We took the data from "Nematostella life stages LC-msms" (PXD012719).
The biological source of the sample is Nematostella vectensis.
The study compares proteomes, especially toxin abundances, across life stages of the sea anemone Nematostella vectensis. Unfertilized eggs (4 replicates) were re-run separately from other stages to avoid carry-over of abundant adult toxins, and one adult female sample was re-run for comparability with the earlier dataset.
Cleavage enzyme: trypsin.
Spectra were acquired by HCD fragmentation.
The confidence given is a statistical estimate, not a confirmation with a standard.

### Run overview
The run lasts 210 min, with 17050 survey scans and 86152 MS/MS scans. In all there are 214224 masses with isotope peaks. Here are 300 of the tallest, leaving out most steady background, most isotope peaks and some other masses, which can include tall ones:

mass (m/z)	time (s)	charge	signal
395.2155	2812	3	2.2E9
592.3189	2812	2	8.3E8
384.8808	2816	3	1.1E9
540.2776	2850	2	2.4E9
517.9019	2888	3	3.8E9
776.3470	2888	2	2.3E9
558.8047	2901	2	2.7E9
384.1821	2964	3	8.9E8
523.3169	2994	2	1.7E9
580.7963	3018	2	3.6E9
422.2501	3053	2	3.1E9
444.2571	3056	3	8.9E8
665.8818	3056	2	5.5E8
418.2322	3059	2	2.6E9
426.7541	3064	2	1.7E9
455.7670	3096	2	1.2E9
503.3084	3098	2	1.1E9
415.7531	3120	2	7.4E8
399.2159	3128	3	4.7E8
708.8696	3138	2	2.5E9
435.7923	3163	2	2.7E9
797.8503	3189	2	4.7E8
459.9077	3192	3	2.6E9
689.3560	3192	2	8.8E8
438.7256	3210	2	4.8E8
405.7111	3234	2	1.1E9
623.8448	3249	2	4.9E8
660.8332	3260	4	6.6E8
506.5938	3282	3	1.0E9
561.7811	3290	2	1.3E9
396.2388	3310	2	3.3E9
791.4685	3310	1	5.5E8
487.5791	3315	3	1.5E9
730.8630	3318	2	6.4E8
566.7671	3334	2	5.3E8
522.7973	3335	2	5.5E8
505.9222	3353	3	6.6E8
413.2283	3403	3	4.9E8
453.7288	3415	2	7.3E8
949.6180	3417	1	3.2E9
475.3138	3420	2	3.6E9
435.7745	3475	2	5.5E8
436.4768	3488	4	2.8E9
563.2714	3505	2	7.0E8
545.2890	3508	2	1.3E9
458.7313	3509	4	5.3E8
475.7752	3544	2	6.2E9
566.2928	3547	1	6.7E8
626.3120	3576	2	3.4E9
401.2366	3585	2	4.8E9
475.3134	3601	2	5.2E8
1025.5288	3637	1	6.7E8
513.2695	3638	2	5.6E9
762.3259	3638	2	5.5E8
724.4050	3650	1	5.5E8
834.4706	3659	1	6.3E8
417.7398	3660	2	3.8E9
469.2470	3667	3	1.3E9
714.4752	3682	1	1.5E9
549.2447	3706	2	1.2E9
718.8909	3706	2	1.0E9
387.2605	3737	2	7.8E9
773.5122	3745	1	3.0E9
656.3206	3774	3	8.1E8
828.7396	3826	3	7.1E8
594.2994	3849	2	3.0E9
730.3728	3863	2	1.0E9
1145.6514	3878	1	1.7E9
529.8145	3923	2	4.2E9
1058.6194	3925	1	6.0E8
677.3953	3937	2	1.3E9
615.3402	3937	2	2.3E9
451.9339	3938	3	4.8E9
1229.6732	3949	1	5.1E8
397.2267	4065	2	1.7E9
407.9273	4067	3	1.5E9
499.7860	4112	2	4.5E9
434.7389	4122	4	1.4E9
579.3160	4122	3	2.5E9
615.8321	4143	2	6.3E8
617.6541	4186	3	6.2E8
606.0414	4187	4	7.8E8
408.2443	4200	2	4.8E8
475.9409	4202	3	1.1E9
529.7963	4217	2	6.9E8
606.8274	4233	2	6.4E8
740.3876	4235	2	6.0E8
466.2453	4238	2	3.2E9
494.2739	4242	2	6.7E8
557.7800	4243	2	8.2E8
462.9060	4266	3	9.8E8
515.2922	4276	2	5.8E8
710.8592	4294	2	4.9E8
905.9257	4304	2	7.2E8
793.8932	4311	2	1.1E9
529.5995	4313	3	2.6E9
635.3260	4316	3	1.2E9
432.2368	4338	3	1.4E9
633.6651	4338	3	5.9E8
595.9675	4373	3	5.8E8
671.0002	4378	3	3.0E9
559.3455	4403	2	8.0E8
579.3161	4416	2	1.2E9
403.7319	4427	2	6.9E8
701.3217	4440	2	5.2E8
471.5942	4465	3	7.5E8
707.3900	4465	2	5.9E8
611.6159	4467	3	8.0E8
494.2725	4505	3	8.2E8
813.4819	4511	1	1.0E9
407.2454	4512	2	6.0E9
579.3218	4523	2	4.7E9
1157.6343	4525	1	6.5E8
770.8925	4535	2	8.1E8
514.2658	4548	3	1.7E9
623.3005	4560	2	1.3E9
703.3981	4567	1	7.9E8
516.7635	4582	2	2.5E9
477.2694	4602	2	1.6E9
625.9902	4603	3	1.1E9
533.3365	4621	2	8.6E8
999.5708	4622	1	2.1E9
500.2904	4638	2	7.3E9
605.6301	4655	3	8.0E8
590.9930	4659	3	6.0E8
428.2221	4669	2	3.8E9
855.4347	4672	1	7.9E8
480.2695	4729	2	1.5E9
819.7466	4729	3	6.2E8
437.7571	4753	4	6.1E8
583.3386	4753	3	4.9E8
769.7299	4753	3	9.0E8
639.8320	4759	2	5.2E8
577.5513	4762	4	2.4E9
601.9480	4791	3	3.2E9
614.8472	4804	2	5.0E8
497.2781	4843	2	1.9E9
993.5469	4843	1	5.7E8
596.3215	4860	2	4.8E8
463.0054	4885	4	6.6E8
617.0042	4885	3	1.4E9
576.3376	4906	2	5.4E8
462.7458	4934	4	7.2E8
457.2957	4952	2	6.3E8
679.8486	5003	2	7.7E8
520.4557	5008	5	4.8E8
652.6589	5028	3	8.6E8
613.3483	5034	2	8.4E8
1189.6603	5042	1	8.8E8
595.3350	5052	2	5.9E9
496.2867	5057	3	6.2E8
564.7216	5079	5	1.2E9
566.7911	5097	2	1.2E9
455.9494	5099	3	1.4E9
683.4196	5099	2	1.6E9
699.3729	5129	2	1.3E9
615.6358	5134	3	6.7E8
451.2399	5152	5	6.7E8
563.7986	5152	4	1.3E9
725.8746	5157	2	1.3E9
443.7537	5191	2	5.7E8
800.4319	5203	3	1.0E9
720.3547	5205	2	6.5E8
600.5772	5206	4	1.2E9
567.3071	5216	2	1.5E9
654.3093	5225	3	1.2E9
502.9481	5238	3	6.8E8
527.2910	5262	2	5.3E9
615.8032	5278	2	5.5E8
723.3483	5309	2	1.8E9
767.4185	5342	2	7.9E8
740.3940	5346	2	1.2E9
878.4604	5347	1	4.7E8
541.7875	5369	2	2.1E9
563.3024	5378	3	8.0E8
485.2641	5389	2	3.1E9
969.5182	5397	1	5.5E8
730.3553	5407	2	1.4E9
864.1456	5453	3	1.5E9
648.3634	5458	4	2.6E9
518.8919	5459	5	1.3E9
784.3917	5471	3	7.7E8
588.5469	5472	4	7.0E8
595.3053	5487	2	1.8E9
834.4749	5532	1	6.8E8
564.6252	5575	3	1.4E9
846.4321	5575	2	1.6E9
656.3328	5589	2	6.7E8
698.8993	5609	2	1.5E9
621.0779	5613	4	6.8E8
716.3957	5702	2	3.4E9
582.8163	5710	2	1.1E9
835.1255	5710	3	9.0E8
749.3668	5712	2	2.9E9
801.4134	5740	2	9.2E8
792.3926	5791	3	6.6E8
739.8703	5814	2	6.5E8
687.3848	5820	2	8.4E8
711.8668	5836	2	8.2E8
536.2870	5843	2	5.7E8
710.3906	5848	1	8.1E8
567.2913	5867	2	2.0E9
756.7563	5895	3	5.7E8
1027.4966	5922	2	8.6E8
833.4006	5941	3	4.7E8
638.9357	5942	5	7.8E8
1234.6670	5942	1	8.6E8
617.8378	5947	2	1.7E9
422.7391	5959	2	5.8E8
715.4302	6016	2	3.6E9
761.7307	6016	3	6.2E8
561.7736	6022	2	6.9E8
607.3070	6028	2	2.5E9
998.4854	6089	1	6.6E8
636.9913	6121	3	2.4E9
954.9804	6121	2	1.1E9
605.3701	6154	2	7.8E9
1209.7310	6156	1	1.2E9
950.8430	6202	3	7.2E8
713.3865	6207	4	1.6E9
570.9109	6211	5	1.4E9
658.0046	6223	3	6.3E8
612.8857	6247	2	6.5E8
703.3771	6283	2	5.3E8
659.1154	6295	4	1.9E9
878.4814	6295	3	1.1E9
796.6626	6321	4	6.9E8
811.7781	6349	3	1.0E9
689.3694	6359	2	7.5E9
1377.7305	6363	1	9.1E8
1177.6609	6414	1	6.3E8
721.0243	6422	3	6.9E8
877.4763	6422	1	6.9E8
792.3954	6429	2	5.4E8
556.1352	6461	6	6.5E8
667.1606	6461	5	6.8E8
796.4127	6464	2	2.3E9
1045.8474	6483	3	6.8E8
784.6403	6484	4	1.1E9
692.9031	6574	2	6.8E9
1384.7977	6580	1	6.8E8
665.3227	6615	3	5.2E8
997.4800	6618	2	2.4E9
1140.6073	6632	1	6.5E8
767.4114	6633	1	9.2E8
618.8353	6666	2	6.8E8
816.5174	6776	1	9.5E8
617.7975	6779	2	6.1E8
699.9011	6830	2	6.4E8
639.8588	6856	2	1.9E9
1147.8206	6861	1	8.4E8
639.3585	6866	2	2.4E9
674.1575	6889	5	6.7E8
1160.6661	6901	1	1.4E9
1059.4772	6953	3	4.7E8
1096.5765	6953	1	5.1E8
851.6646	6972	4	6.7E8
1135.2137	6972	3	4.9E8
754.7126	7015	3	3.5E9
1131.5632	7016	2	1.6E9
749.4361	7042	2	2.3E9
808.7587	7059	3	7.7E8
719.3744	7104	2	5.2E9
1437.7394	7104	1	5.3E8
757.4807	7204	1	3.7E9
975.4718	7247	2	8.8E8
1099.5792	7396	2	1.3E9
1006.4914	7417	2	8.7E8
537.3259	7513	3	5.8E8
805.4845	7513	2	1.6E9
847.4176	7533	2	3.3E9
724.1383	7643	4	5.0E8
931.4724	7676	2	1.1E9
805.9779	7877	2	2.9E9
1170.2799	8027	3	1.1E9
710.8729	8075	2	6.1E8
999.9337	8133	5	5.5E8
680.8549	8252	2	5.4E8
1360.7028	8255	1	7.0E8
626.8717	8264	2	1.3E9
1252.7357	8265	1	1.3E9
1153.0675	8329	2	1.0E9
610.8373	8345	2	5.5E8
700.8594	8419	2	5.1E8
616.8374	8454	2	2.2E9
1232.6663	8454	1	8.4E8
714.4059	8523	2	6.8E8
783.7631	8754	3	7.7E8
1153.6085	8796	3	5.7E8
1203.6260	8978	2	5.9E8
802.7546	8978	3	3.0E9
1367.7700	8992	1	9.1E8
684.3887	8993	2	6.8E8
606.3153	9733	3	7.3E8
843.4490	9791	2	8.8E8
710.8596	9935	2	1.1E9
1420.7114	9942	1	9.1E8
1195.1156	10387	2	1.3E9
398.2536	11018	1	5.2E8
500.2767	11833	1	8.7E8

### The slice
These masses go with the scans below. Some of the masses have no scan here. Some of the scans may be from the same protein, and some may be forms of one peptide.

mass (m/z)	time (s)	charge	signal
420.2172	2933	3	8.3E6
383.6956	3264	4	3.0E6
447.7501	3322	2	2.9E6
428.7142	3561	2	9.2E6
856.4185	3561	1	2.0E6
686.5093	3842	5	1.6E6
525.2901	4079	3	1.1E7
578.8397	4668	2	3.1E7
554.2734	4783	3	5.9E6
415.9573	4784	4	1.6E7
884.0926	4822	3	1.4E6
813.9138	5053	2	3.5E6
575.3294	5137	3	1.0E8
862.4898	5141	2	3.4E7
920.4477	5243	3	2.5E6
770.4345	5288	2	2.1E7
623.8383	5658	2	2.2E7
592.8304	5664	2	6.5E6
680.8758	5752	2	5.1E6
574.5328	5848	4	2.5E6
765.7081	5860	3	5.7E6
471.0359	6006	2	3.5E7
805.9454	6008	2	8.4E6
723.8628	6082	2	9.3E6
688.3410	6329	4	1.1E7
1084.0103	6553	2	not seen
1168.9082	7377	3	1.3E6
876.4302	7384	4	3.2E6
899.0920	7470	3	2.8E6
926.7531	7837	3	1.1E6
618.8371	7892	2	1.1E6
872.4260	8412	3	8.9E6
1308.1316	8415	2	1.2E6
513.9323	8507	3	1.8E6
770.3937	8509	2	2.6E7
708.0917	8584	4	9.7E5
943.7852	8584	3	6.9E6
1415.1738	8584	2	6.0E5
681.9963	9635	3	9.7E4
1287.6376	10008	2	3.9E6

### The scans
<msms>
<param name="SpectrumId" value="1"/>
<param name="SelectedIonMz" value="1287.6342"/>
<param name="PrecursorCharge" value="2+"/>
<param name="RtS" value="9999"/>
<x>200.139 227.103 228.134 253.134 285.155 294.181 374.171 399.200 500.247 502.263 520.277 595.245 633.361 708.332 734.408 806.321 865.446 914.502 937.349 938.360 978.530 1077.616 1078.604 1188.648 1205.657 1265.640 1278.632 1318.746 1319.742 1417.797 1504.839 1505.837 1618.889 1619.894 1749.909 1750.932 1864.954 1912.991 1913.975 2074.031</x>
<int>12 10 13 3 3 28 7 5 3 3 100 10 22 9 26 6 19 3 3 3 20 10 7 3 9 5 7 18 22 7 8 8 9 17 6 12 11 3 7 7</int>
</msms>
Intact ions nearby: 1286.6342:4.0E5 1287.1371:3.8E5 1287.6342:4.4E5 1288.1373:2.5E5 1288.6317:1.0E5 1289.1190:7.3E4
Fragment matches: 200.139 -> a2 | 227.103 -> internal-PE | 228.134 -> b2 | 285.155 -> b3 | 294.181 -> y2 | 374.171 -> internal-PEF | 399.200 -> b4 | 500.247 -> b5 | 502.263 -> y4-H2O | 520.277 -> y4 | 633.361 -> y5 | 734.408 -> y6 | 806.321 -> b7-NH3 | 865.446 -> y7 | 937.349 -> b8-NH3 | 938.360 -> b8-NH3 iso1 | 978.530 -> y8 | 1188.648 -> y10-NH3 | 1205.657 -> y10 | 1318.746 -> y11 | 1319.742 -> y11 iso1 | 1417.797 -> y12 | 1504.839 -> y13 | 1505.837 -> y13 iso1 | 1618.889 -> y14 | 1619.894 -> y14 iso1 | 1749.909 -> y15 | 1912.991 -> y16
ID: NLGNTC(+57.02)YMNSVLQVLMTLPEFK picked at isotope +2
ID confidence: 90%
Alternative assignments: NLGNTC(+57.02)YMN(+0.98)SVLQVLMTLPEFK picked at isotope +1 - 5%
From: Ubiquitin carboxyl-terminal hydrolase (NEMVEDRAFT_v1g78936, A7REZ3)

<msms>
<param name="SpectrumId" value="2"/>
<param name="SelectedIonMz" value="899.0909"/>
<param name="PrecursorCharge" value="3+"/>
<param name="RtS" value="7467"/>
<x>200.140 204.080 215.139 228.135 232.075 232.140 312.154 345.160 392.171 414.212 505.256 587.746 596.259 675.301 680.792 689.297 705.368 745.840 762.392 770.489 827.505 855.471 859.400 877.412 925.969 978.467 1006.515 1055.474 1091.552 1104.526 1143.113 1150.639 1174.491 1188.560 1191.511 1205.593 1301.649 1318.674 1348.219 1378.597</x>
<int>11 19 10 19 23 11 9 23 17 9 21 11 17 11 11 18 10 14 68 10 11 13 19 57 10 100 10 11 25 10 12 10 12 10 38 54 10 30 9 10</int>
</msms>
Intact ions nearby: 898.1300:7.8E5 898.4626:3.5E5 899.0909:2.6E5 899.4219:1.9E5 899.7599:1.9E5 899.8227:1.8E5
Fragment matches: 200.140 -> internal-NL-CO | 204.080 -> a2 | 215.139 -> internal-LT | 228.135 -> internal-NL | 232.075 -> b2 | 232.140 -> y2 | 345.160 -> b3 | 392.171 -> y3 | 414.212 -> internal-NLW | 505.256 -> y4 | 587.746 -> b10-NH3++ | 596.259 -> b10++ | 680.792 -> b11-NH3++ | 689.297 -> b11++ | 705.368 -> y6 | 745.840 -> b12++ | 762.392 -> y7 | 859.400 -> b14++ | 877.412 -> y8 | 978.467 -> y9 | 1091.552 -> y10 | 1174.491 -> b10-NH3 | 1188.560 -> y11-NH3 | 1191.511 -> b10 | 1205.593 -> y11 | 1301.649 -> y12-NH3 | 1318.674 -> y12
ID: C(+57.02)ALC(+57.02)DKTDNLWLNLTDGSILC(+57.02)GR
ID confidence: 99%
From: Ubiquitin carboxyl-terminal hydrolase (NEMVEDRAFT_v1g78936, A7REZ3)

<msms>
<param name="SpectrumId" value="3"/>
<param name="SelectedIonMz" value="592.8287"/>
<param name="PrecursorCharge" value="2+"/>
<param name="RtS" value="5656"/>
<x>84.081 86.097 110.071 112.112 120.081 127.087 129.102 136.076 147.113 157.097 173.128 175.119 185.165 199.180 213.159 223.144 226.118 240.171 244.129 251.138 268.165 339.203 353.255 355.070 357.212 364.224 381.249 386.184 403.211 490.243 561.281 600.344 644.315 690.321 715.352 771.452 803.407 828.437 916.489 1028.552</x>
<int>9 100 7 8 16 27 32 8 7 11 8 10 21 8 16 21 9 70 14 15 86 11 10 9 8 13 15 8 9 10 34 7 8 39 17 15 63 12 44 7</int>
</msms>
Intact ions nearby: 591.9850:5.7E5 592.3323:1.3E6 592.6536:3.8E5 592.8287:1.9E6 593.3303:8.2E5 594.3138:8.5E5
Fragment matches: 84.081 -> Imm-K-NH3 | 86.097 -> Imm-L/I | 110.071 -> Imm-H | 129.102 -> a1 | 147.113 -> y1 | 157.097 -> b1 | 226.118 -> b2-H2O | 244.129 -> b2 | 339.203 -> b3-H2O | 357.212 -> b3 | 644.315 -> y6 | 715.352 -> y7 | 828.437 -> y8 | 1028.552 -> y10
ID: (+43.01)-ISLLAMHAASK
ID confidence: 75%
Alternative assignments: none of these - 25%
From: Uncharacterized protein (NEMVEDRAFT_v1g242245, A7S1R9), if the peptide is right

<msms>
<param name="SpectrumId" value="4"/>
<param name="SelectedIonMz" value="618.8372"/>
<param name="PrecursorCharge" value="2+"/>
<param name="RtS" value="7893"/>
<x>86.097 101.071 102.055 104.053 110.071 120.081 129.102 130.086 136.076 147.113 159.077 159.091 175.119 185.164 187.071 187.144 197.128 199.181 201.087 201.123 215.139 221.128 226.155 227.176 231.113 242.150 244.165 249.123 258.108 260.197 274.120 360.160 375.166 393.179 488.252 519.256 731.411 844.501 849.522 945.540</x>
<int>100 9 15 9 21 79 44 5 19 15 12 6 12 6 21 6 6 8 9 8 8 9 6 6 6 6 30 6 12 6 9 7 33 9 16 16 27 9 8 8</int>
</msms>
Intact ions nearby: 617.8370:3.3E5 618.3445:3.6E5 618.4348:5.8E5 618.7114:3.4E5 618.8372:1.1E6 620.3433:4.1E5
Fragment matches: 86.097 -> Imm-L/I | 104.053 -> Imm-M | 120.081 -> Imm-F | 129.102 -> y1-H2O | 130.086 -> y1-NH3 | 147.113 -> y1 | 187.144 -> internal-TI-CO | 197.128 -> internal-TI-H2O | 199.181 -> internal-II-CO | 215.139 -> internal-TI | 221.128 -> internal-FT-CO | 226.155 -> y2-H2O | 227.176 -> internal-II | 231.113 -> internal-FT-H2O | 244.165 -> y2 | 249.123 -> internal-FT | 274.120 -> b2-H2O | 375.166 -> b3-H2O | 393.179 -> b3 | 488.252 -> b4-H2O | 519.256 -> y5 | 731.411 -> y7 | 844.501 -> y8 | 945.540 -> y9
ID: (+43.01)-TFTIIVGSMPK
ID confidence: 85%
Alternative assignments: none of these - 15%
From: Uncharacterized protein (NEMVEDRAFT_v1g236748, A7RYG0)

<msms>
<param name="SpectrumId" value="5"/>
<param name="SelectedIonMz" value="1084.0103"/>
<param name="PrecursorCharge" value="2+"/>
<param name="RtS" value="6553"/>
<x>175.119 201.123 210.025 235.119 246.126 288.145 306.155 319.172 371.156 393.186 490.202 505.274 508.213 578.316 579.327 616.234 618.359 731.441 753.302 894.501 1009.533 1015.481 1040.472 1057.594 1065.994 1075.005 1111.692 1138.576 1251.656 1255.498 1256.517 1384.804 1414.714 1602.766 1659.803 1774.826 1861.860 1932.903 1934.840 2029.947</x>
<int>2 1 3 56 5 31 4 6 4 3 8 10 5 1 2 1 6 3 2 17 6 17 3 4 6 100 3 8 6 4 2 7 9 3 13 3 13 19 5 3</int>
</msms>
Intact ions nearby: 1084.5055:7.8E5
Fragment matches: 175.119 -> y1 | 201.123 -> internal-IS | 235.119 -> b2 | 288.145 -> b3-H2O | 306.155 -> b3 | 319.172 -> y3 | 371.156 -> internal-PASD | 393.186 -> b4 | 490.202 -> b5-H2O | 505.274 -> y5 | 508.213 -> b5 | 618.359 -> y6 | 731.441 -> y7 | 753.302 -> b8 | 894.501 -> y8 | 1009.533 -> y9 | 1015.481 -> y19++ | 1075.005 -> prec-H2O++ | 1138.576 -> y10 | 1251.656 -> y11 | 1255.498 -> b12-H2O | 1414.714 -> y12 | 1602.766 -> y14 | 1659.803 -> y15 | 1774.826 -> y16 | 1861.860 -> y17 | 1932.903 -> y18 | 2029.947 -> y19
ID: HPASDGGMYIEDYIISVGSR
ID confidence: 99%
From: Uncharacterized protein (NEMVEDRAFT_v1g236748, A7RYG0)

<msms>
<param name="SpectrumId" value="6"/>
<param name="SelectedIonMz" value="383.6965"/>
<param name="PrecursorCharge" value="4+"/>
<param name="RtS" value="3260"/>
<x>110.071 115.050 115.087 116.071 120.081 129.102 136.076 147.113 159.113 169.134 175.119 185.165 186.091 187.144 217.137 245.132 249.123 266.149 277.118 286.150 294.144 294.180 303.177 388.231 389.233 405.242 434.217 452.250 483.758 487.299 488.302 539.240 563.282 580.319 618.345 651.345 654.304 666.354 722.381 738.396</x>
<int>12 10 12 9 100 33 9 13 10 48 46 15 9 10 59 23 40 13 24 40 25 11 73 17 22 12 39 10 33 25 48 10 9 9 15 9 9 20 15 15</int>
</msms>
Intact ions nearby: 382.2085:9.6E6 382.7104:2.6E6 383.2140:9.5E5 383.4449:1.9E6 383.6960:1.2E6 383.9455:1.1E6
Fragment matches: 110.071 -> Imm-H | 175.119 -> y1 | 217.137 -> a2 | 245.132 -> b2 | 286.150 -> y2-NH3 | 294.144 -> y9++++ | 303.177 -> y2 | 434.217 -> y3 | 483.758 -> b8++ | 738.396 -> b6
ID: LMIKDHVEMMQR picked at isotope +1
ID confidence: 99%
From: Uncharacterized protein (NEMVEDRAFT_v1g242245, A7S1R9)

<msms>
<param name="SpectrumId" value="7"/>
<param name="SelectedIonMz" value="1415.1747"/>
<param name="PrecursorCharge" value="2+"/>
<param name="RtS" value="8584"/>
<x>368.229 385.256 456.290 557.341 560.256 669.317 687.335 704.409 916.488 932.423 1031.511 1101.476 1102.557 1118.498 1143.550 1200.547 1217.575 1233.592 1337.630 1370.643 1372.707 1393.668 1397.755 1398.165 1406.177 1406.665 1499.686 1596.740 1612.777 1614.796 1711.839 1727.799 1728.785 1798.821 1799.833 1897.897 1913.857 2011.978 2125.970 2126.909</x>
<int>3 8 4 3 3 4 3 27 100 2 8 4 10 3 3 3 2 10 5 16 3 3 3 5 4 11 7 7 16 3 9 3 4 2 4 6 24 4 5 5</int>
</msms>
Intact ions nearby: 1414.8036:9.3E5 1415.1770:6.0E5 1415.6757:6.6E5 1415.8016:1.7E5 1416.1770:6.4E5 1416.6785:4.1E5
Fragment matches: 368.229 -> y3-NH3 | 385.256 -> y3 | 456.290 -> y4 | 557.341 -> y5 | 669.317 -> b8-H2O | 687.335 -> b8 | 704.409 -> y6 | 916.488 -> y8 | 932.423 -> b10 | 1031.511 -> y9 | 1101.476 -> b11-NH3 | 1102.557 -> y10 | 1118.498 -> b11 | 1200.547 -> b12-NH3 | 1217.575 -> b12 | 1233.592 -> y11 | 1370.643 -> y12 | 1406.177 -> prec-H2O++ | 1406.665 -> prec-NH3++ | 1499.686 -> y13 | 1596.740 -> b15 | 1612.777 -> y14 | 1711.839 -> y15 | 1727.799 -> b16 | 1798.821 -> b17 | 1799.833 -> b17 iso1 | 1897.897 -> y16 | 1913.857 -> b18 | 2011.978 -> y17 | 2125.970 -> b20
ID: GVGTTEAAMNWVLEHMADPDFTAPLR
ID confidence: 99%
From: Ubiquitin carboxyl-terminal hydrolase (NEMVEDRAFT_v1g78936, A7REZ3)

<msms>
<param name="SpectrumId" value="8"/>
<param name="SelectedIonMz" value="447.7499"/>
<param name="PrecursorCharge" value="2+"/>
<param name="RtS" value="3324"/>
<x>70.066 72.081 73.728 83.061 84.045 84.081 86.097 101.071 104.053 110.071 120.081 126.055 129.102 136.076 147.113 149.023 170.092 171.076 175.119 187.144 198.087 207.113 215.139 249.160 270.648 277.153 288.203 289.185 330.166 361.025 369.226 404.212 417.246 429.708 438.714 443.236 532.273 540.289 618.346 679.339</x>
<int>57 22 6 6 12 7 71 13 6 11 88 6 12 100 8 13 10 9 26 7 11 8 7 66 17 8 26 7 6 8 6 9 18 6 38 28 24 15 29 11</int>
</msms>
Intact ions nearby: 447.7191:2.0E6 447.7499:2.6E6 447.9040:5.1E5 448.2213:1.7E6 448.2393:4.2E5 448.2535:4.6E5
Fragment matches: 84.081 -> Imm-K-NH3 | 86.097 -> Imm-L/I | 129.102 -> y1-H2O | 136.076 -> Imm-Y | 147.113 -> y1 | 249.160 -> a2 | 277.153 -> b2 | 289.185 -> y3 | 330.166 -> internal-TID | 404.212 -> y4 | 618.346 -> y6
ID: YITIDAAK
ID confidence: 99%
From: Uncharacterized protein (NEMVEDRAFT_v1g236748, A7RYG0)

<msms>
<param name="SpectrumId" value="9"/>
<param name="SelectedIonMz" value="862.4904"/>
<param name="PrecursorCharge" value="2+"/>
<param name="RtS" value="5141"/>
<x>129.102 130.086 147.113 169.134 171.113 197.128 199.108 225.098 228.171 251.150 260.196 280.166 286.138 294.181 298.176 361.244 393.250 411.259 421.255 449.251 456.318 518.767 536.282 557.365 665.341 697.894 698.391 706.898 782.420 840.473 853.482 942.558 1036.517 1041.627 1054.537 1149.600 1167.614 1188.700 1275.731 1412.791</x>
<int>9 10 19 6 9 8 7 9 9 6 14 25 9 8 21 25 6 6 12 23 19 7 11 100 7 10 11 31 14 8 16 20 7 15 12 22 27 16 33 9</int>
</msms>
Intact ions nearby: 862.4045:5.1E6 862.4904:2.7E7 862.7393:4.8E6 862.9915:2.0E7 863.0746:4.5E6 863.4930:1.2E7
Fragment matches: 129.102 -> y1-H2O | 130.086 -> y1-NH3 | 147.113 -> y1 | 169.134 -> internal-PV-CO | 171.113 -> a2 | 197.128 -> internal-PV | 199.108 -> b2 | 225.098 -> internal-HS | 251.150 -> internal-LH | 260.196 -> y2 | 280.166 -> internal-PVT-H2O | 294.181 -> b3-H2O | 298.176 -> internal-PVT | 361.244 -> y3 | 411.259 -> internal-TIPV | 421.255 -> a4 | 449.251 -> b4 | 518.767 -> b10-H2O++ | 536.282 -> b5 | 557.365 -> y5 | 665.341 -> b6-H2O | 697.894 -> y13-H2O++ | 698.391 -> y13-NH3++ | 706.898 -> y13++ | 782.420 -> b7 | 853.482 -> prec-H2O++ | 942.558 -> y9 | 1036.517 -> b10-H2O | 1041.627 -> y10 | 1054.537 -> b10 | 1149.600 -> b11-H2O | 1167.614 -> b11 | 1188.700 -> y11 | 1275.731 -> y12 | 1412.791 -> y13
ID: TPLHSFVGNTIPVTIK
ID confidence: 99%
From: Uncharacterized protein (NEMVEDRAFT_v1g236748, A7RYG0)

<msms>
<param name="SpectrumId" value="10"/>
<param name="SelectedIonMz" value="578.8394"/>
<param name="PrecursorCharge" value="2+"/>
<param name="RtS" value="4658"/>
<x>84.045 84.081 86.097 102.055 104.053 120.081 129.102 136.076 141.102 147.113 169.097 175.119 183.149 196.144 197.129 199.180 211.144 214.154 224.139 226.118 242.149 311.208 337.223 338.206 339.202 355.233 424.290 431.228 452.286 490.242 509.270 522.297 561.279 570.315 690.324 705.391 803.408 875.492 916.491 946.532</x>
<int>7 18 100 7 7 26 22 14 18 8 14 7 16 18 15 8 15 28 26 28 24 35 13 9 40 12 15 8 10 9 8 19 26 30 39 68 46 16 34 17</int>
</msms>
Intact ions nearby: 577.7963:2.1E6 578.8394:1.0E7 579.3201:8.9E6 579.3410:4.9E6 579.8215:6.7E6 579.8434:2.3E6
Fragment matches: 84.081 -> Imm-K-NH3 | 86.097 -> Imm-L/I | 129.102 -> y1-H2O | 136.076 -> Imm-Y | 141.102 -> internal-PA-CO | 147.113 -> y1 | 169.097 -> internal-PA | 183.149 -> a2 | 197.129 -> internal-PV | 211.144 -> b2 | 226.118 -> internal-PAG | 242.149 -> internal-AGI | 311.208 -> a4 | 339.202 -> b4 | 424.290 -> a5 | 431.228 -> internal-PVYA | 452.286 -> b5 | 509.270 -> y5 | 522.297 -> y11++ | 705.391 -> y7 | 875.492 -> y9 | 946.532 -> y10
ID: LPAGIPVYAAGK
ID confidence: 99%
From: Uncharacterized protein (NEMVEDRAFT_v1g236748, A7RYG0)

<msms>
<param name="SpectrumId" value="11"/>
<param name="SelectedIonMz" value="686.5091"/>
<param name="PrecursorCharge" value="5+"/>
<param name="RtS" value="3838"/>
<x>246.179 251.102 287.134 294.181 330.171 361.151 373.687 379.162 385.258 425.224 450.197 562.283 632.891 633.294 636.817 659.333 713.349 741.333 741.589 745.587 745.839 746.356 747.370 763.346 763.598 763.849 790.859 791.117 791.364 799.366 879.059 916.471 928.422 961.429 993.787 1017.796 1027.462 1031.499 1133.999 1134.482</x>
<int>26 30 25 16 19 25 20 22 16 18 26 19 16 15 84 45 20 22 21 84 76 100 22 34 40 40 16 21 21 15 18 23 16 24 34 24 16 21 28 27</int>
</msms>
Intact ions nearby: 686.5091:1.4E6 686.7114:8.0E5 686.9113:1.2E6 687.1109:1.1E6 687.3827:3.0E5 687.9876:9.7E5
Fragment matches: 251.102 -> b2 | 287.134 -> internal-SQA | 294.181 -> y2 | 330.171 -> y5++ | 361.151 -> b3-H2O | 373.687 -> y6++ | 379.162 -> b3 | 425.224 -> y3 | 450.197 -> b4 | 562.283 -> y4 | 659.333 -> y5 | 713.349 -> internal-PTQEEK | 916.471 -> y8 | 961.429 -> y25+++ | 993.787 -> y26+++ | 1027.462 -> b18++ | 1031.499 -> y9 | 1133.999 -> y20++
ID: YSQAPTQEEKPADDSYDKSEQDGISPHMFK
ID confidence: 90%
From: Ubiquitin carboxyl-terminal hydrolase (NEMVEDRAFT_v1g78936, A7REZ3)

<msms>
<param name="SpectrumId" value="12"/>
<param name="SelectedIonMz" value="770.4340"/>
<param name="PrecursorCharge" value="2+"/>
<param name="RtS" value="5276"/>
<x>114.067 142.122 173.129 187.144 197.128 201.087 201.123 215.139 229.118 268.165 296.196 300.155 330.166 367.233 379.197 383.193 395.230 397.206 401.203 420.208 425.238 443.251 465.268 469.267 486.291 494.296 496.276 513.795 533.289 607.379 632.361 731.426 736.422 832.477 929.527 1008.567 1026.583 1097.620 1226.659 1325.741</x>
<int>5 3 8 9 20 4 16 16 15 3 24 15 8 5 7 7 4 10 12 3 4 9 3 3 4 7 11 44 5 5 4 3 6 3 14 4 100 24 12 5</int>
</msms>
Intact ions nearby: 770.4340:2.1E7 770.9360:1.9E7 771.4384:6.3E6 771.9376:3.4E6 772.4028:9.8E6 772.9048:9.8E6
Fragment matches: 173.129 -> internal-TV-CO | 187.144 -> a2 | 197.128 -> b2-H2O | 201.087 -> internal-EA | 201.123 -> internal-TV | 215.139 -> b2 | 229.118 -> internal-VE | 296.196 -> b3-H2O | 300.155 -> internal-VEA | 330.166 -> internal-TVE | 395.230 -> internal-PPTV | 397.206 -> internal-VEAP | 401.203 -> internal-TVEA | 420.208 -> y4 | 425.238 -> b4-H2O | 443.251 -> b4 | 465.268 -> y9++ | 494.296 -> internal-PPTVV | 496.276 -> b5-H2O | 513.795 -> y10++ | 533.289 -> y5 | 607.379 -> internal-PPTVVL | 632.361 -> y6 | 731.426 -> y7 | 832.477 -> y8 | 929.527 -> y9 | 1008.567 -> y10-H2O | 1026.583 -> y10 | 1097.620 -> y11 | 1226.659 -> y12 | 1325.741 -> y13
ID: LTVEAPPTVVLEGSK
ID confidence: 99%
From: Uncharacterized protein (NEMVEDRAFT_v1g236748, A7RYG0)

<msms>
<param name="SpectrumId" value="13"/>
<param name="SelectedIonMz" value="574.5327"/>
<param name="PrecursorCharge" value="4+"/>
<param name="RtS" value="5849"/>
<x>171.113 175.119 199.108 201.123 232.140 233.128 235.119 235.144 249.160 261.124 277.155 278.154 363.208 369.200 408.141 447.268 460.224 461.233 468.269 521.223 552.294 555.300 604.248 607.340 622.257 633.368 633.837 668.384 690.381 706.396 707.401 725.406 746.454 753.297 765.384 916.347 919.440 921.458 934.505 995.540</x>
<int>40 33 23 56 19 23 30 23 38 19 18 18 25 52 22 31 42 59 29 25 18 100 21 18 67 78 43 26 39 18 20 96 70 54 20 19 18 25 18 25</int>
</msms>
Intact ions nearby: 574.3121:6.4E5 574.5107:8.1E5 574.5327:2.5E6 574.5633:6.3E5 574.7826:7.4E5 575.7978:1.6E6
Relative to scan 5, the neutral mass is about 128.10 Da heavier. The peaks in common include scan 5's b2 and b8. Shifted by that mass: scan 5's y3 to 447.268 (y4 here), y5 to 633.368 (y6 here), y6 to 746.454 (y7 here).
Fragment matches: 235.119 -> b2 | 408.141 -> internal-EDY | 447.268 -> y4 | 521.223 -> internal-YIED | 604.248 -> b7-H2O | 622.257 -> b7 | 633.368 -> y6 | 633.837 -> y11++ | 690.381 -> y12++ | 746.454 -> y7 | 753.297 -> b8
ID: HPASDGGMYIEDYIISVGSRK
ID confidence: 90%
From: Uncharacterized protein (NEMVEDRAFT_v1g236748, A7RYG0)

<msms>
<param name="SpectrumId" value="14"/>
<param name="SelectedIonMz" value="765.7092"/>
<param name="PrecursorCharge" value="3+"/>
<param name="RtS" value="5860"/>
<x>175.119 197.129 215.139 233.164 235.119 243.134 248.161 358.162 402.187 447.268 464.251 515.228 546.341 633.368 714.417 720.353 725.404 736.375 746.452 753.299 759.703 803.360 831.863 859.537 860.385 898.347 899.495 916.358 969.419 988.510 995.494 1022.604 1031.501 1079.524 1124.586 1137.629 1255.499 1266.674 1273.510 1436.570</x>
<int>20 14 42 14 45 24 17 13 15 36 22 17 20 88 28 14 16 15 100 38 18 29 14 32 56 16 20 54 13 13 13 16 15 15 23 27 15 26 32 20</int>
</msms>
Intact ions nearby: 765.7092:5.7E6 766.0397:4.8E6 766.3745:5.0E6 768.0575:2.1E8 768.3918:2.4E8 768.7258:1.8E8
The same neutral mass as scan 13, at another charge and at about the same time. Shared peaks include scan 13's b2, b8, y4, y6 and y7.
Fragment matches: 215.139 -> internal-IE-CO | 235.119 -> b2 | 243.134 -> internal-IE | 358.162 -> internal-IED | 447.268 -> y4 | 515.228 -> b10++ | 546.341 -> y5 | 633.368 -> y6 | 746.452 -> y7 | 753.299 -> b8 | 759.703 -> prec-H2O+++ | 831.863 -> b15++ | 859.537 -> y8 | 898.347 -> b9-H2O | 916.358 -> b9 | 995.494 -> y18++ | 1022.604 -> y9 | 1079.524 -> y20++ | 1137.629 -> y10 | 1255.499 -> b12-H2O | 1266.674 -> y11 | 1273.510 -> b12 | 1436.570 -> b13
ID: HPASDGGMYIEDYIISVGSRK
ID confidence: 99%
From: Uncharacterized protein (NEMVEDRAFT_v1g236748, A7RYG0)

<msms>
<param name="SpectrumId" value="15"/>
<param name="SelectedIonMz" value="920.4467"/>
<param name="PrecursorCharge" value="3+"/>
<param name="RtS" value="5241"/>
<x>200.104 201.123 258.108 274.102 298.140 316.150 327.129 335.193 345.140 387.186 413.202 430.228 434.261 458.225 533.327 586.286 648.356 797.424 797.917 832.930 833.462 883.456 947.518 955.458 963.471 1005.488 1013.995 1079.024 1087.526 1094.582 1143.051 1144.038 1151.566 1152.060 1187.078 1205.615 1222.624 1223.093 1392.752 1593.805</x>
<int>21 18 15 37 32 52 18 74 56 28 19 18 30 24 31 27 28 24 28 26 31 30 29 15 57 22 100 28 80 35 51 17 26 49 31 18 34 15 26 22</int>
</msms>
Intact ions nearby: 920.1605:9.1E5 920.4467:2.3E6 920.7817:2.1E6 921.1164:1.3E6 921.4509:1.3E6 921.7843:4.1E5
Fragment matches: 200.104 -> internal-AQ | 201.123 -> b2 | 258.108 -> internal-DAA | 274.102 -> internal-SDA | 298.140 -> b3-H2O | 316.150 -> b3 | 335.193 -> y3 | 345.140 -> internal-SDAA | 387.186 -> b4 | 430.228 -> a5 | 434.261 -> y4 | 458.225 -> b5 | 533.327 -> y5 | 586.286 -> b6 | 648.356 -> y6 | 797.424 -> y15++ | 832.930 -> y16++ | 833.462 -> y8 | 883.456 -> y17++ | 947.518 -> y9 | 963.471 -> y18++ | 1005.488 -> y19-NH3++ | 1013.995 -> y19++ | 1079.024 -> y20-NH3++ | 1087.526 -> y20++ | 1094.582 -> y10 | 1143.051 -> y21-NH3++ | 1151.566 -> y21++ | 1152.060 -> y21++ iso1 | 1187.078 -> y22++ | 1205.615 -> y11-NH3 | 1222.624 -> y11 | 1392.752 -> y13 | 1593.805 -> y15
ID: LSDAAQFTC(+57.02)TASNGLQFNGKDVVSTK
ID confidence: 99%
From: Uncharacterized protein (NEMVEDRAFT_v1g236748, A7RYG0)

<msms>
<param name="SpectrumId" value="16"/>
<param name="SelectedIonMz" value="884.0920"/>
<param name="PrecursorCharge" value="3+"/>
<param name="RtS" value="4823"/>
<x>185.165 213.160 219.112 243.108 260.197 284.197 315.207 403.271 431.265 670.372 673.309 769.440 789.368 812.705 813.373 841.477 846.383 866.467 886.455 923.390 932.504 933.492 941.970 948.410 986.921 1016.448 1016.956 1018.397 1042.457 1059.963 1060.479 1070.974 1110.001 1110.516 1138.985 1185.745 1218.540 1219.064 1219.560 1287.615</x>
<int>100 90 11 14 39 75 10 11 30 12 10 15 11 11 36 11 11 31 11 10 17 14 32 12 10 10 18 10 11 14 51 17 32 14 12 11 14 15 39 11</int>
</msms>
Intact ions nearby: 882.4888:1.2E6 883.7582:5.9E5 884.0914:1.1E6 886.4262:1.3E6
Fragment matches: 185.165 -> a2 | 213.160 -> b2 | 219.112 -> internal-AF | 260.197 -> y2 | 284.197 -> b3 | 403.271 -> a4 | 431.265 -> b4 | 670.372 -> y5 | 769.440 -> y6 | 812.705 -> y21+++ | 932.504 -> y7 | 1016.448 -> y17++ | 1016.956 -> y17++ iso1 | 1059.963 -> y18++
ID: LVAFVSHMGTSTMC(+57.02)GHYVC(+57.02)HILK picked at isotope +2
ID confidence: 90%
From: Ubiquitin carboxyl-terminal hydrolase (NEMVEDRAFT_v1g78936, A7REZ3)

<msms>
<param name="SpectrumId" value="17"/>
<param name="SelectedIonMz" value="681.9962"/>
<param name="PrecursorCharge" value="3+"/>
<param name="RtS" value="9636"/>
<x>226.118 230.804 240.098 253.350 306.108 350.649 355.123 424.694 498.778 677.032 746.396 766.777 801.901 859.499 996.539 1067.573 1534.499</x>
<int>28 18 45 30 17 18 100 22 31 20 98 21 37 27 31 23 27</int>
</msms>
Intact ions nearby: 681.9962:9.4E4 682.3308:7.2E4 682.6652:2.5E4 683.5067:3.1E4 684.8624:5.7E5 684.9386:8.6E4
Fragment matches: 240.098 -> b2 | 355.123 -> b3 | 498.778 -> y8++ | 746.396 -> y6 | 859.499 -> y7 | 996.539 -> y8 | 1067.573 -> y9
ID: (-17.03)-QQDAQEFFAHLLETIDR
ID confidence: 90%
From: Ubiquitin carboxyl-terminal hydrolase (NEMVEDRAFT_v1g78936, A7REZ3)

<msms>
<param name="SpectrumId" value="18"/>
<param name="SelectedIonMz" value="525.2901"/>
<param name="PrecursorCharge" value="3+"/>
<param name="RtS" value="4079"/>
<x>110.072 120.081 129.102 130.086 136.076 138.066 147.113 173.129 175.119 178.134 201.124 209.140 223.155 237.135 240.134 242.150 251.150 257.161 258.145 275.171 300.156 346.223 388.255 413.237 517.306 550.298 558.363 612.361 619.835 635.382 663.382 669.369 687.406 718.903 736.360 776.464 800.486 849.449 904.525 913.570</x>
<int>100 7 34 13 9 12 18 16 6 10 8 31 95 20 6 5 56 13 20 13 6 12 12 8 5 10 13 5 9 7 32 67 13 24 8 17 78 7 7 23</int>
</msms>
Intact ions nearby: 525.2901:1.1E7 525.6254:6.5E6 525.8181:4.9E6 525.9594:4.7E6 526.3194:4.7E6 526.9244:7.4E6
Fragment matches: 110.072 -> Imm-H | 120.081 -> Imm-F | 136.076 -> Imm-Y | 175.119 -> y1 | 209.140 -> a2 | 237.135 -> b2 | 612.361 -> y5-NH3 | 619.835 -> y10++ | 669.369 -> y11++ | 718.903 -> y12++
ID: HVVGEYFIAINRR
ID confidence: 90%
From: Uncharacterized protein (NEMVEDRAFT_v1g242245, A7S1R9)
Looks chimeric with: HILEGLLQK, 2+, precursor 525.82. Ions: 147.113 -> y1 | 251.150 -> b2 | 275.171 -> y2 | 388.255 -> y3 | 550.298 -> b5 | 558.363 -> y5 | 663.382 -> b6 | 687.406 -> y6 | 776.464 -> b7 | 800.486 -> y7 | 904.525 -> b8 | 913.570 -> y8

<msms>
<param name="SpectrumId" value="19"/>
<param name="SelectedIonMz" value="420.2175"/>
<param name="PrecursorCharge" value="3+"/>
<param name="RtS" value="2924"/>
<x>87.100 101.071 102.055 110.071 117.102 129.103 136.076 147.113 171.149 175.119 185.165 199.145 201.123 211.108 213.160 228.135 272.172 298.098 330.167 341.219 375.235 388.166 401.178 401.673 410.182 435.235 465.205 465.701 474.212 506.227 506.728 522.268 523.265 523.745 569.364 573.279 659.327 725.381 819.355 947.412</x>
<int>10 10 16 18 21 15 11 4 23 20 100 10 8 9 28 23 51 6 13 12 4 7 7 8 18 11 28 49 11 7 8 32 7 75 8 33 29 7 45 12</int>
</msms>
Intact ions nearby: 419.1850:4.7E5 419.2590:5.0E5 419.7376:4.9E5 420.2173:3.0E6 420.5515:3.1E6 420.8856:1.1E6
Fragment matches: 101.071 -> Imm-Q | 110.071 -> Imm-H | 136.076 -> Imm-Y | 171.149 -> internal-VV-CO | 175.119 -> y1 | 185.165 -> a2 | 199.145 -> internal-VV | 213.160 -> b2 | 228.135 -> internal-VQ | 272.172 -> y2 | 298.098 -> internal-C(+57.02)H | 330.167 -> y5++ | 388.166 -> internal-VQC(+57.02) | 401.178 -> y6-H2O++ | 401.673 -> y6-NH3++ | 410.182 -> y6++ | 435.235 -> y3 | 465.205 -> y7-H2O++ | 465.701 -> y7-NH3++ | 474.212 -> y7++ | 522.268 -> y4 | 523.745 -> y8++ | 573.279 -> y9++ | 659.327 -> y5 | 819.355 -> y6 | 947.412 -> y7
ID: IVVQC(+57.02)HSYPR
ID confidence: 99%
From: Uncharacterized protein (NEMVEDRAFT_v1g236748, A7RYG0)

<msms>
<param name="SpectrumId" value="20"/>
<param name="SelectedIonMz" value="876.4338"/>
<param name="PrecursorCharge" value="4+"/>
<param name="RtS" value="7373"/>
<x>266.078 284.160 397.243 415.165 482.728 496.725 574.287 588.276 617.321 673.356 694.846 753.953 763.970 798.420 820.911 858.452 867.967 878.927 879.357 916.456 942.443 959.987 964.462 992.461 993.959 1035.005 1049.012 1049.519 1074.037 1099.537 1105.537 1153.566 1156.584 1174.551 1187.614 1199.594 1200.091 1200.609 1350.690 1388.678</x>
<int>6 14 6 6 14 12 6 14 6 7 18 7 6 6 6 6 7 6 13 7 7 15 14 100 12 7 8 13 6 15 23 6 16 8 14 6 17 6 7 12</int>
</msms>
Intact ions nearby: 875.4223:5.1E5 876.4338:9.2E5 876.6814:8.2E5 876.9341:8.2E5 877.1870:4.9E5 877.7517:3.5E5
Fragment matches: 415.165 -> internal-PMDA | 496.725 -> b8++ | 694.846 -> b12-H2O++ | 820.911 -> y14++ | 879.357 -> b7 | 1049.012 -> y18++ | 1049.519 -> y18++ iso1 | 1099.537 -> y19++ | 1105.537 -> b9 | 1174.551 -> b10-H2O | 1199.594 -> y21++ | 1200.091 -> y21++ iso1 | 1388.678 -> b12-H2O
ID: YTNRDDNLLSLTIPMDAVLNKEEFAEYEAK
ID confidence: 60%
Alternative assignments: none of these - 40%
From: Ubiquitin carboxyl-terminal hydrolase (NEMVEDRAFT_v1g78936, A7REZ3), if the peptide is right

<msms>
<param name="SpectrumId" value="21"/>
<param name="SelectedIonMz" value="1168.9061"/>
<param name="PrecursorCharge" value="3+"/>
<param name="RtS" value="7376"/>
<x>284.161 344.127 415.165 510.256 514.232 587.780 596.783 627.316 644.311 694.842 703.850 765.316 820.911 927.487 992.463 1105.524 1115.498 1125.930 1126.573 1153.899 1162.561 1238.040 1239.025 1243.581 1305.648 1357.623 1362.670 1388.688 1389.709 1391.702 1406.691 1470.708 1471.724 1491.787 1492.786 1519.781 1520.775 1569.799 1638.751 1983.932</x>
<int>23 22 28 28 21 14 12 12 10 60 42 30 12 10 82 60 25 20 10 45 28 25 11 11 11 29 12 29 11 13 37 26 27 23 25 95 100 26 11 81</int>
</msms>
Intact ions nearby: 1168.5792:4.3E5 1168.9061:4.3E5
Fragment matches: 344.127 -> internal-PMD | 415.165 -> internal-PMDA | 510.256 -> y4 | 514.232 -> internal-PMDAV | 587.780 -> b10-H2O++ | 596.783 -> b10++ | 627.316 -> internal-PMDAVL | 644.311 -> b11-H2O++ | 694.842 -> b12-H2O++ | 703.850 -> b12++ | 765.316 -> b6 | 820.911 -> y14++ | 992.463 -> y17++ | 1105.524 -> b9 | 1115.498 -> y9 | 1162.561 -> prec-NH3+++ | 1243.581 -> y10 | 1305.648 -> b11 | 1357.623 -> y11 | 1388.688 -> b12-H2O | 1406.691 -> b12 | 1470.708 -> y12 | 1491.787 -> a13 | 1492.786 -> a13 iso1 | 1519.781 -> b13 | 1520.775 -> b13 iso1 | 1569.799 -> y13 | 1983.932 -> y17
ID: YTNRDDNLLSLTIPMDAVLNKEEFAEYEAK picked at isotope +2
ID confidence: 90%
From: Ubiquitin carboxyl-terminal hydrolase (NEMVEDRAFT_v1g78936, A7REZ3)

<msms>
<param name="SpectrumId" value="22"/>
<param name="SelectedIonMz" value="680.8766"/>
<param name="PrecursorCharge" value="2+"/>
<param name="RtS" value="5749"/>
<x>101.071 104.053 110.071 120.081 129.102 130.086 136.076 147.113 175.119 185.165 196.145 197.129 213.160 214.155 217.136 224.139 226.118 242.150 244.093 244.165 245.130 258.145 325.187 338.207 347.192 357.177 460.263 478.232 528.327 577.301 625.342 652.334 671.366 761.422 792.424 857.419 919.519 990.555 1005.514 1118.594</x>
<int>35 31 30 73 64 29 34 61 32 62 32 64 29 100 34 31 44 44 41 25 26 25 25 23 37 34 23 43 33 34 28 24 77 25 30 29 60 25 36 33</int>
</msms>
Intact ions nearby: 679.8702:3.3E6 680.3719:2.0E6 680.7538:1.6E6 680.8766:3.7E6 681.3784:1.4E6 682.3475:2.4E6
Fragment matches: 120.081 -> Imm-F | 129.102 -> y1-H2O | 130.086 -> y1-NH3 | 147.113 -> y1 | 185.165 -> a2 | 213.160 -> b2 | 244.165 -> y2 | 792.424 -> y7
ID: LVNELLSFSNPK
ID confidence: 90%
From: Phosphopantothenoylcysteine decarboxylase (NEMVEDRAFT_v1g162161, A7RS79)

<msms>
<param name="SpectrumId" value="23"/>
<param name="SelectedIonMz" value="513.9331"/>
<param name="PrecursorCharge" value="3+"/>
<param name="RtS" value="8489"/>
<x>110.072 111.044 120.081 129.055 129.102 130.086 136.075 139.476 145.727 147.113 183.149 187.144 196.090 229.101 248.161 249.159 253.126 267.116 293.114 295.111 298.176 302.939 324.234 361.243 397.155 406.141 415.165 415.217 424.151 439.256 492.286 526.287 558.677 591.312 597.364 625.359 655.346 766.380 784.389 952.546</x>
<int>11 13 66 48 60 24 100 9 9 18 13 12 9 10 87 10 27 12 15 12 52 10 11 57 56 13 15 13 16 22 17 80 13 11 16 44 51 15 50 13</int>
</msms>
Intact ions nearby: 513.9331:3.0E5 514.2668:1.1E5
Fragment matches: 129.102 -> y1-H2O | 130.086 -> y1-NH3 | 136.075 -> Imm-Y | 147.113 -> y1 | 248.161 -> y2 | 267.116 -> internal-YM-CO | 293.114 -> internal-EY | 295.111 -> internal-YM | 298.176 -> b3 | 361.243 -> y3 | 406.141 -> internal-MEY-H2O | 424.151 -> internal-MEY | 439.256 -> internal-PLLD | 492.286 -> y4 | 526.287 -> b5 | 597.364 -> a6 | 625.359 -> b6 | 655.346 -> y5 | 766.380 -> y6-H2O | 784.389 -> y6
ID: SPLLDVMEYMITK
ID confidence: 99%
From: Uncharacterized protein (NEMVEDRAFT_v1g236748, A7RYG0)

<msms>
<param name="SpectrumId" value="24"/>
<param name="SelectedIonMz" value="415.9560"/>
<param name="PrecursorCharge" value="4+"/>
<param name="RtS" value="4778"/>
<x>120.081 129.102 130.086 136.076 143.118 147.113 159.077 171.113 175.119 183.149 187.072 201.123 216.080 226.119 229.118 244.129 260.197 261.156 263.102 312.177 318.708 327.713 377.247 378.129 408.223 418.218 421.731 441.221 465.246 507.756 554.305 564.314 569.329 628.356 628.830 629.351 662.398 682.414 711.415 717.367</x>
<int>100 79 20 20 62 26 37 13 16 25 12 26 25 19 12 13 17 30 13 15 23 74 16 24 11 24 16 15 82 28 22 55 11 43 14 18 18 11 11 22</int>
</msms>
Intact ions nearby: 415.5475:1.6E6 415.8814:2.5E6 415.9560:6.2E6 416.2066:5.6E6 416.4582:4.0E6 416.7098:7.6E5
Fragment matches: 120.081 -> Imm-F | 129.102 -> y1-H2O | 130.086 -> y1-NH3 | 143.118 -> a2 | 147.113 -> y1 | 171.113 -> b2 | 260.197 -> y2 | 378.129 -> internal-FDD | 421.731 -> y7++ | 507.756 -> y9++ | 711.415 -> y6
ID: GLFDDVGDMGHKELK
ID confidence: 90%
From: Uncharacterized protein (NEMVEDRAFT_v1g242245, A7S1R9)

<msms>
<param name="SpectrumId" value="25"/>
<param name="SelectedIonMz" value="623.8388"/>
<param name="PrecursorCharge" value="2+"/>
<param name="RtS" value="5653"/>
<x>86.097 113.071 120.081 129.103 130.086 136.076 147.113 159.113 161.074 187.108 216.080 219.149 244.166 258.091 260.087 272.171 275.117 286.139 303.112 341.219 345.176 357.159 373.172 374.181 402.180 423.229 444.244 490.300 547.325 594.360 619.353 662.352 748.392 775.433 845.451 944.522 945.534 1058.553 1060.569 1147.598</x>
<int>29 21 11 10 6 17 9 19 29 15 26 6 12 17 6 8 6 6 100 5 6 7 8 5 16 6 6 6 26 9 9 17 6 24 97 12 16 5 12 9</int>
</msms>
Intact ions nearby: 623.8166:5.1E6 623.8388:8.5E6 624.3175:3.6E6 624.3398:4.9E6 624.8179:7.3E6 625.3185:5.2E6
Fragment matches: 86.097 -> Imm-L/I | 120.081 -> Imm-F | 129.103 -> y1-H2O | 130.086 -> y1-NH3 | 147.113 -> y1 | 159.113 -> a2 | 187.108 -> b2 | 260.087 -> internal-SDG | 286.139 -> internal-DGL | 373.172 -> internal-SDGL | 490.300 -> y4 | 547.325 -> y5 | 662.352 -> y6 | 775.433 -> y7 | 945.534 -> y9 | 1060.569 -> y10 | 1147.598 -> y11
ID: VSDGLLDGPFVK
ID confidence: 99%
From: Uncharacterized protein (NEMVEDRAFT_v1g242245, A7S1R9)

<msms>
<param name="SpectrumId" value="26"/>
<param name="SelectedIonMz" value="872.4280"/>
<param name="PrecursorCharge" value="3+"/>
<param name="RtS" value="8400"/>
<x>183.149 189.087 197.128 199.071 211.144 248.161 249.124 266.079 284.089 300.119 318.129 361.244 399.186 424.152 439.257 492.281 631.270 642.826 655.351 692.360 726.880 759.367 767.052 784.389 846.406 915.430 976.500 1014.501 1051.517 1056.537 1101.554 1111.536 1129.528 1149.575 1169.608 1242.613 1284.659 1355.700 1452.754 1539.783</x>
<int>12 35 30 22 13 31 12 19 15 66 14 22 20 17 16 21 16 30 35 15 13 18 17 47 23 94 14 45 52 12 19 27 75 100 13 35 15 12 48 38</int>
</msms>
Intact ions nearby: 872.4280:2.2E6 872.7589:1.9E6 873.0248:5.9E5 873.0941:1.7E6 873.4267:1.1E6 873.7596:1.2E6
Compared with scan 23, the neutral mass is about 1075.48 Da heavier. Recurring here: scan 23's y2, y3, y4, y5 and y6.
Fragment matches: 183.149 -> internal-PL-CO | 189.087 -> b2 | 197.128 -> internal-PV | 211.144 -> internal-PL | 248.161 -> y2 | 300.119 -> b3-H2O | 318.129 -> b3 | 361.244 -> y3 | 399.186 -> internal-PVSD | 424.152 -> internal-MEY | 439.257 -> internal-PLLD | 492.281 -> y4 | 655.351 -> y5 | 726.880 -> y12++ | 784.389 -> y6 | 915.430 -> y7 | 1014.501 -> y8 | 1051.517 -> y18++ | 1129.528 -> y9 | 1149.575 -> y20++ | 1242.613 -> y10 | 1355.700 -> y11 | 1452.754 -> y12 | 1539.783 -> y13
ID: TSEPVSDTMKSPLLDVMEYMITK
ID confidence: 99%
From: Uncharacterized protein (NEMVEDRAFT_v1g236748, A7RYG0)

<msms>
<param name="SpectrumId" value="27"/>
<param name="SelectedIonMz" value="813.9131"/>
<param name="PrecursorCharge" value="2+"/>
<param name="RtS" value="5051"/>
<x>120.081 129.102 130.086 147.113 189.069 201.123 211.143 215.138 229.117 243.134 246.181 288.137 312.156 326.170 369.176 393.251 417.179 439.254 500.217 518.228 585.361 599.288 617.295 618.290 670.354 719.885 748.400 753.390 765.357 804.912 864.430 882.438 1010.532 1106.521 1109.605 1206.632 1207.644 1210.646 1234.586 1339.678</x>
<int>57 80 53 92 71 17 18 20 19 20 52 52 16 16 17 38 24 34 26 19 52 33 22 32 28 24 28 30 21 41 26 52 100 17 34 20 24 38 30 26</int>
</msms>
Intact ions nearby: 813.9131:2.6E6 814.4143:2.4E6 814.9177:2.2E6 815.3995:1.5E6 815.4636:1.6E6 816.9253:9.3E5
Fragment matches: 120.081 -> Imm-F | 129.102 -> y1-H2O | 130.086 -> y1-NH3 | 147.113 -> y1 | 189.069 -> b2 | 201.123 -> internal-TV | 229.117 -> internal-VE | 246.181 -> y2 | 288.137 -> b3 | 393.251 -> y3 | 417.179 -> b4 | 500.217 -> b5-H2O | 518.228 -> b5 | 599.288 -> b6-H2O | 617.295 -> b6 | 670.354 -> y11++ | 719.885 -> y12++ | 748.400 -> y13++ | 753.390 -> y6 | 804.912 -> prec-H2O++ | 864.430 -> y7-H2O | 882.438 -> y7 | 1010.532 -> y8 | 1106.521 -> b10 | 1109.605 -> y9 | 1210.646 -> y10 | 1234.586 -> b11 | 1339.678 -> y11
ID: MGVETVKETMQFVK
ID confidence: 99%
From: Uncharacterized protein (NEMVEDRAFT_v1g242245, A7S1R9)

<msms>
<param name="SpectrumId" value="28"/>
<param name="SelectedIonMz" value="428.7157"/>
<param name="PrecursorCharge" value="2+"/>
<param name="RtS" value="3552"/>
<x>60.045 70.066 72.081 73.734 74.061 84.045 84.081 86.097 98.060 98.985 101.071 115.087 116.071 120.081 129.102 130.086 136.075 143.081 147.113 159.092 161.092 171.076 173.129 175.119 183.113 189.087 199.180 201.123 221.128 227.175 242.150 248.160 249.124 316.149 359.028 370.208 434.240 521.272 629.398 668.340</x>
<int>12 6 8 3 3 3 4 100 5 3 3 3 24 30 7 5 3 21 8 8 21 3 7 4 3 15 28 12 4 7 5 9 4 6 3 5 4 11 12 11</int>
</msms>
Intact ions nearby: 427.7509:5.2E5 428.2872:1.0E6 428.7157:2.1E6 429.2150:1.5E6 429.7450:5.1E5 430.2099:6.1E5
Fragment matches: 60.045 -> a1 | 74.061 -> Imm-T | 84.081 -> Imm-K-NH3 | 120.081 -> Imm-F | 129.102 -> y1-H2O | 130.086 -> y1-NH3 | 147.113 -> y1 | 159.092 -> Imm-W | 161.092 -> a2 | 171.076 -> b2-H2O | 189.087 -> b2 | 248.160 -> y2 | 434.240 -> y3 | 521.272 -> y4 | 668.340 -> y5
ID: STFSWTK
ID confidence: 99%
From: Uncharacterized protein (NEMVEDRAFT_v1g236748, A7RYG0)

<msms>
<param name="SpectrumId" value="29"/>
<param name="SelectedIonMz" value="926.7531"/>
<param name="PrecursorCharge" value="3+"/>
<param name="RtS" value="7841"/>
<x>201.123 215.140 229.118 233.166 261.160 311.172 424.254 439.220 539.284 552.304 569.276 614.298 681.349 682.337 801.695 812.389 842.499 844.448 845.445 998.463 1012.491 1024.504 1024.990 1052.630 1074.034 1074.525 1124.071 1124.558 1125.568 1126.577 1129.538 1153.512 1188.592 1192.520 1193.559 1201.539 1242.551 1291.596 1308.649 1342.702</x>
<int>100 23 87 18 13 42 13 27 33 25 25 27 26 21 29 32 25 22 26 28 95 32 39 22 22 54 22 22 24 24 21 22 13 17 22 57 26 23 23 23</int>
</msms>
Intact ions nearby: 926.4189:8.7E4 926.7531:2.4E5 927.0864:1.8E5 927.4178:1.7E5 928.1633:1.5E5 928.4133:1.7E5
Fragment matches: 201.123 -> a2 | 229.118 -> b2 | 311.172 -> internal-PGGV | 424.254 -> internal-PGGVI | 439.220 -> y3 | 539.284 -> internal-PGGVID | 552.304 -> y4 | 569.276 -> b6-H2O | 681.349 -> y5 | 812.389 -> y6 | 998.463 -> y7 | 1192.520 -> y20-H2O++ | 1201.539 -> y20++ | 1242.551 -> y9
ID: EVFPGGVIDKC(+57.02)DFADEWMELYEK picked at isotope +1
ID confidence: 90%
From: Nudix hydrolase domain-containing protein (NEMVEDRAFT_v1g125165, A7SNP6)

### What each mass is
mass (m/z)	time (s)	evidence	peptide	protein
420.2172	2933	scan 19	IVVQC(+57.02)HSYPR	Uncharacterized protein (A7RYG0)
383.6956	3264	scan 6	LMIKDHVEMMQR picked at isotope +1	Uncharacterized protein (A7S1R9)
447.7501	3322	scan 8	YITIDAAK	Uncharacterized protein (A7RYG0)
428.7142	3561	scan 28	STFSWTK	Uncharacterized protein (A7RYG0)
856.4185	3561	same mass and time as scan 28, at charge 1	STFSWTK	Uncharacterized protein (A7RYG0)
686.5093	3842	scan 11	YSQAPTQEEKPADDSYDKSEQDGISPHMFK	Ubiquitin carboxyl-terminal hydrolase (A7REZ3)
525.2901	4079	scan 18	HVVGEYFIAINRR	Uncharacterized protein (A7S1R9)
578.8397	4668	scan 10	LPAGIPVYAAGK	Uncharacterized protein (A7RYG0)
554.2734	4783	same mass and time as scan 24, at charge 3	GLFDDVGDMGHKELK	Uncharacterized protein (A7S1R9)
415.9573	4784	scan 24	GLFDDVGDMGHKELK	Uncharacterized protein (A7S1R9)
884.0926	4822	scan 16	LVAFVSHMGTSTMC(+57.02)GHYVC(+57.02)HILK picked at isotope +2	Ubiquitin carboxyl-terminal hydrolase (A7REZ3)
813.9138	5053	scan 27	MGVETVKETMQFVK	Uncharacterized protein (A7S1R9)
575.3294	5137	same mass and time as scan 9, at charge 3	TPLHSFVGNTIPVTIK	Uncharacterized protein (A7RYG0)
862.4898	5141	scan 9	TPLHSFVGNTIPVTIK	Uncharacterized protein (A7RYG0)
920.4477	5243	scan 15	LSDAAQFTC(+57.02)TASNGLQFNGKDVVSTK	Uncharacterized protein (A7RYG0)
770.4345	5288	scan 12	LTVEAPPTVVLEGSK	Uncharacterized protein (A7RYG0)
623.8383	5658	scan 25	VSDGLLDGPFVK	Uncharacterized protein (A7S1R9)
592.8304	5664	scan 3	(+43.01)-ISLLAMHAASK (uncertain)	Uncharacterized protein (A7S1R9), if the peptide is right
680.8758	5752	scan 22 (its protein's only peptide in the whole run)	LVNELLSFSNPK	Phosphopantothenoylcysteine decarboxylase (A7RS79) (rests on one peptide)
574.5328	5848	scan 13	HPASDGGMYIEDYIISVGSRK	Uncharacterized protein (A7RYG0)
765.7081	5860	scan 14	HPASDGGMYIEDYIISVGSRK	Uncharacterized protein (A7RYG0)
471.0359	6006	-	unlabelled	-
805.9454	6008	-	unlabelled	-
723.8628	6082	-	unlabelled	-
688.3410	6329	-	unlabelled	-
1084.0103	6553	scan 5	HPASDGGMYIEDYIISVGSR	Uncharacterized protein (A7RYG0)
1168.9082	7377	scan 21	YTNRDDNLLSLTIPMDAVLNKEEFAEYEAK picked at isotope +2	Ubiquitin carboxyl-terminal hydrolase (A7REZ3)
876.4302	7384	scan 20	YTNRDDNLLSLTIPMDAVLNKEEFAEYEAK (uncertain)	Ubiquitin carboxyl-terminal hydrolase (A7REZ3), if the peptide is right
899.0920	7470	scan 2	C(+57.02)ALC(+57.02)DKTDNLWLNLTDGSILC(+57.02)GR	Ubiquitin carboxyl-terminal hydrolase (A7REZ3)
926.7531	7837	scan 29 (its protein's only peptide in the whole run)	EVFPGGVIDKC(+57.02)DFADEWMELYEK picked at isotope +1	Nudix hydrolase domain-containing protein (A7SNP6) (rests on one peptide)
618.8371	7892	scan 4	(+43.01)-TFTIIVGSMPK	Uncharacterized protein (A7RYG0)
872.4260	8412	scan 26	TSEPVSDTMKSPLLDVMEYMITK	Uncharacterized protein (A7RYG0)
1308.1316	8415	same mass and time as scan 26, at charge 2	TSEPVSDTMKSPLLDVMEYMITK	Uncharacterized protein (A7RYG0)
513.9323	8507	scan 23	SPLLDVMEYMITK	Uncharacterized protein (A7RYG0)
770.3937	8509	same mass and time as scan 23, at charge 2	SPLLDVMEYMITK	Uncharacterized protein (A7RYG0)
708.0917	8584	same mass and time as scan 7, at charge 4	GVGTTEAAMNWVLEHMADPDFTAPLR	Ubiquitin carboxyl-terminal hydrolase (A7REZ3)
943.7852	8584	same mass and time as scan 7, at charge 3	GVGTTEAAMNWVLEHMADPDFTAPLR	Ubiquitin carboxyl-terminal hydrolase (A7REZ3)
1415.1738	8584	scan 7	GVGTTEAAMNWVLEHMADPDFTAPLR	Ubiquitin carboxyl-terminal hydrolase (A7REZ3)
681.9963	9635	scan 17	(-17.03)-QQDAQEFFAHLLETIDR	Ubiquitin carboxyl-terminal hydrolase (A7REZ3)
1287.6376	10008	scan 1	NLGNTC(+57.02)YMNSVLQVLMTLPEFK picked at isotope +2	Ubiquitin carboxyl-terminal hydrolase (A7REZ3)

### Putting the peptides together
- Scans 1, 2, 7, 11, 16, 17 and 21: 7 peptides of Ubiquitin carboxyl-terminal hydrolase (NEMVEDRAFT_v1g78936, A7REZ3). These scans cover residues 173-195, 304-325, 363-392, 407-423, 452-481, 625-650 and 730-752 of its 783 residues. Scan 20 may belong here too.
- Scans 4, 5, 8, 9, 10, 12, 13, 14, 15, 19, 23, 26 and 28: 12 peptides of Uncharacterized protein (NEMVEDRAFT_v1g236748, A7RYG0). These scans cover residues 65-72, 79-90, 127-143, 191-201, 358-383, 387-417, 503-523 and 616-638 of its 753 residues.
- Scans 6, 18, 24, 25 and 27: 5 peptides of Uncharacterized protein (NEMVEDRAFT_v1g242245, A7S1R9). These scans cover residues 161-172, 187-199, 211-225 and 253-278 of its 347 residues. Scan 3 may belong here too.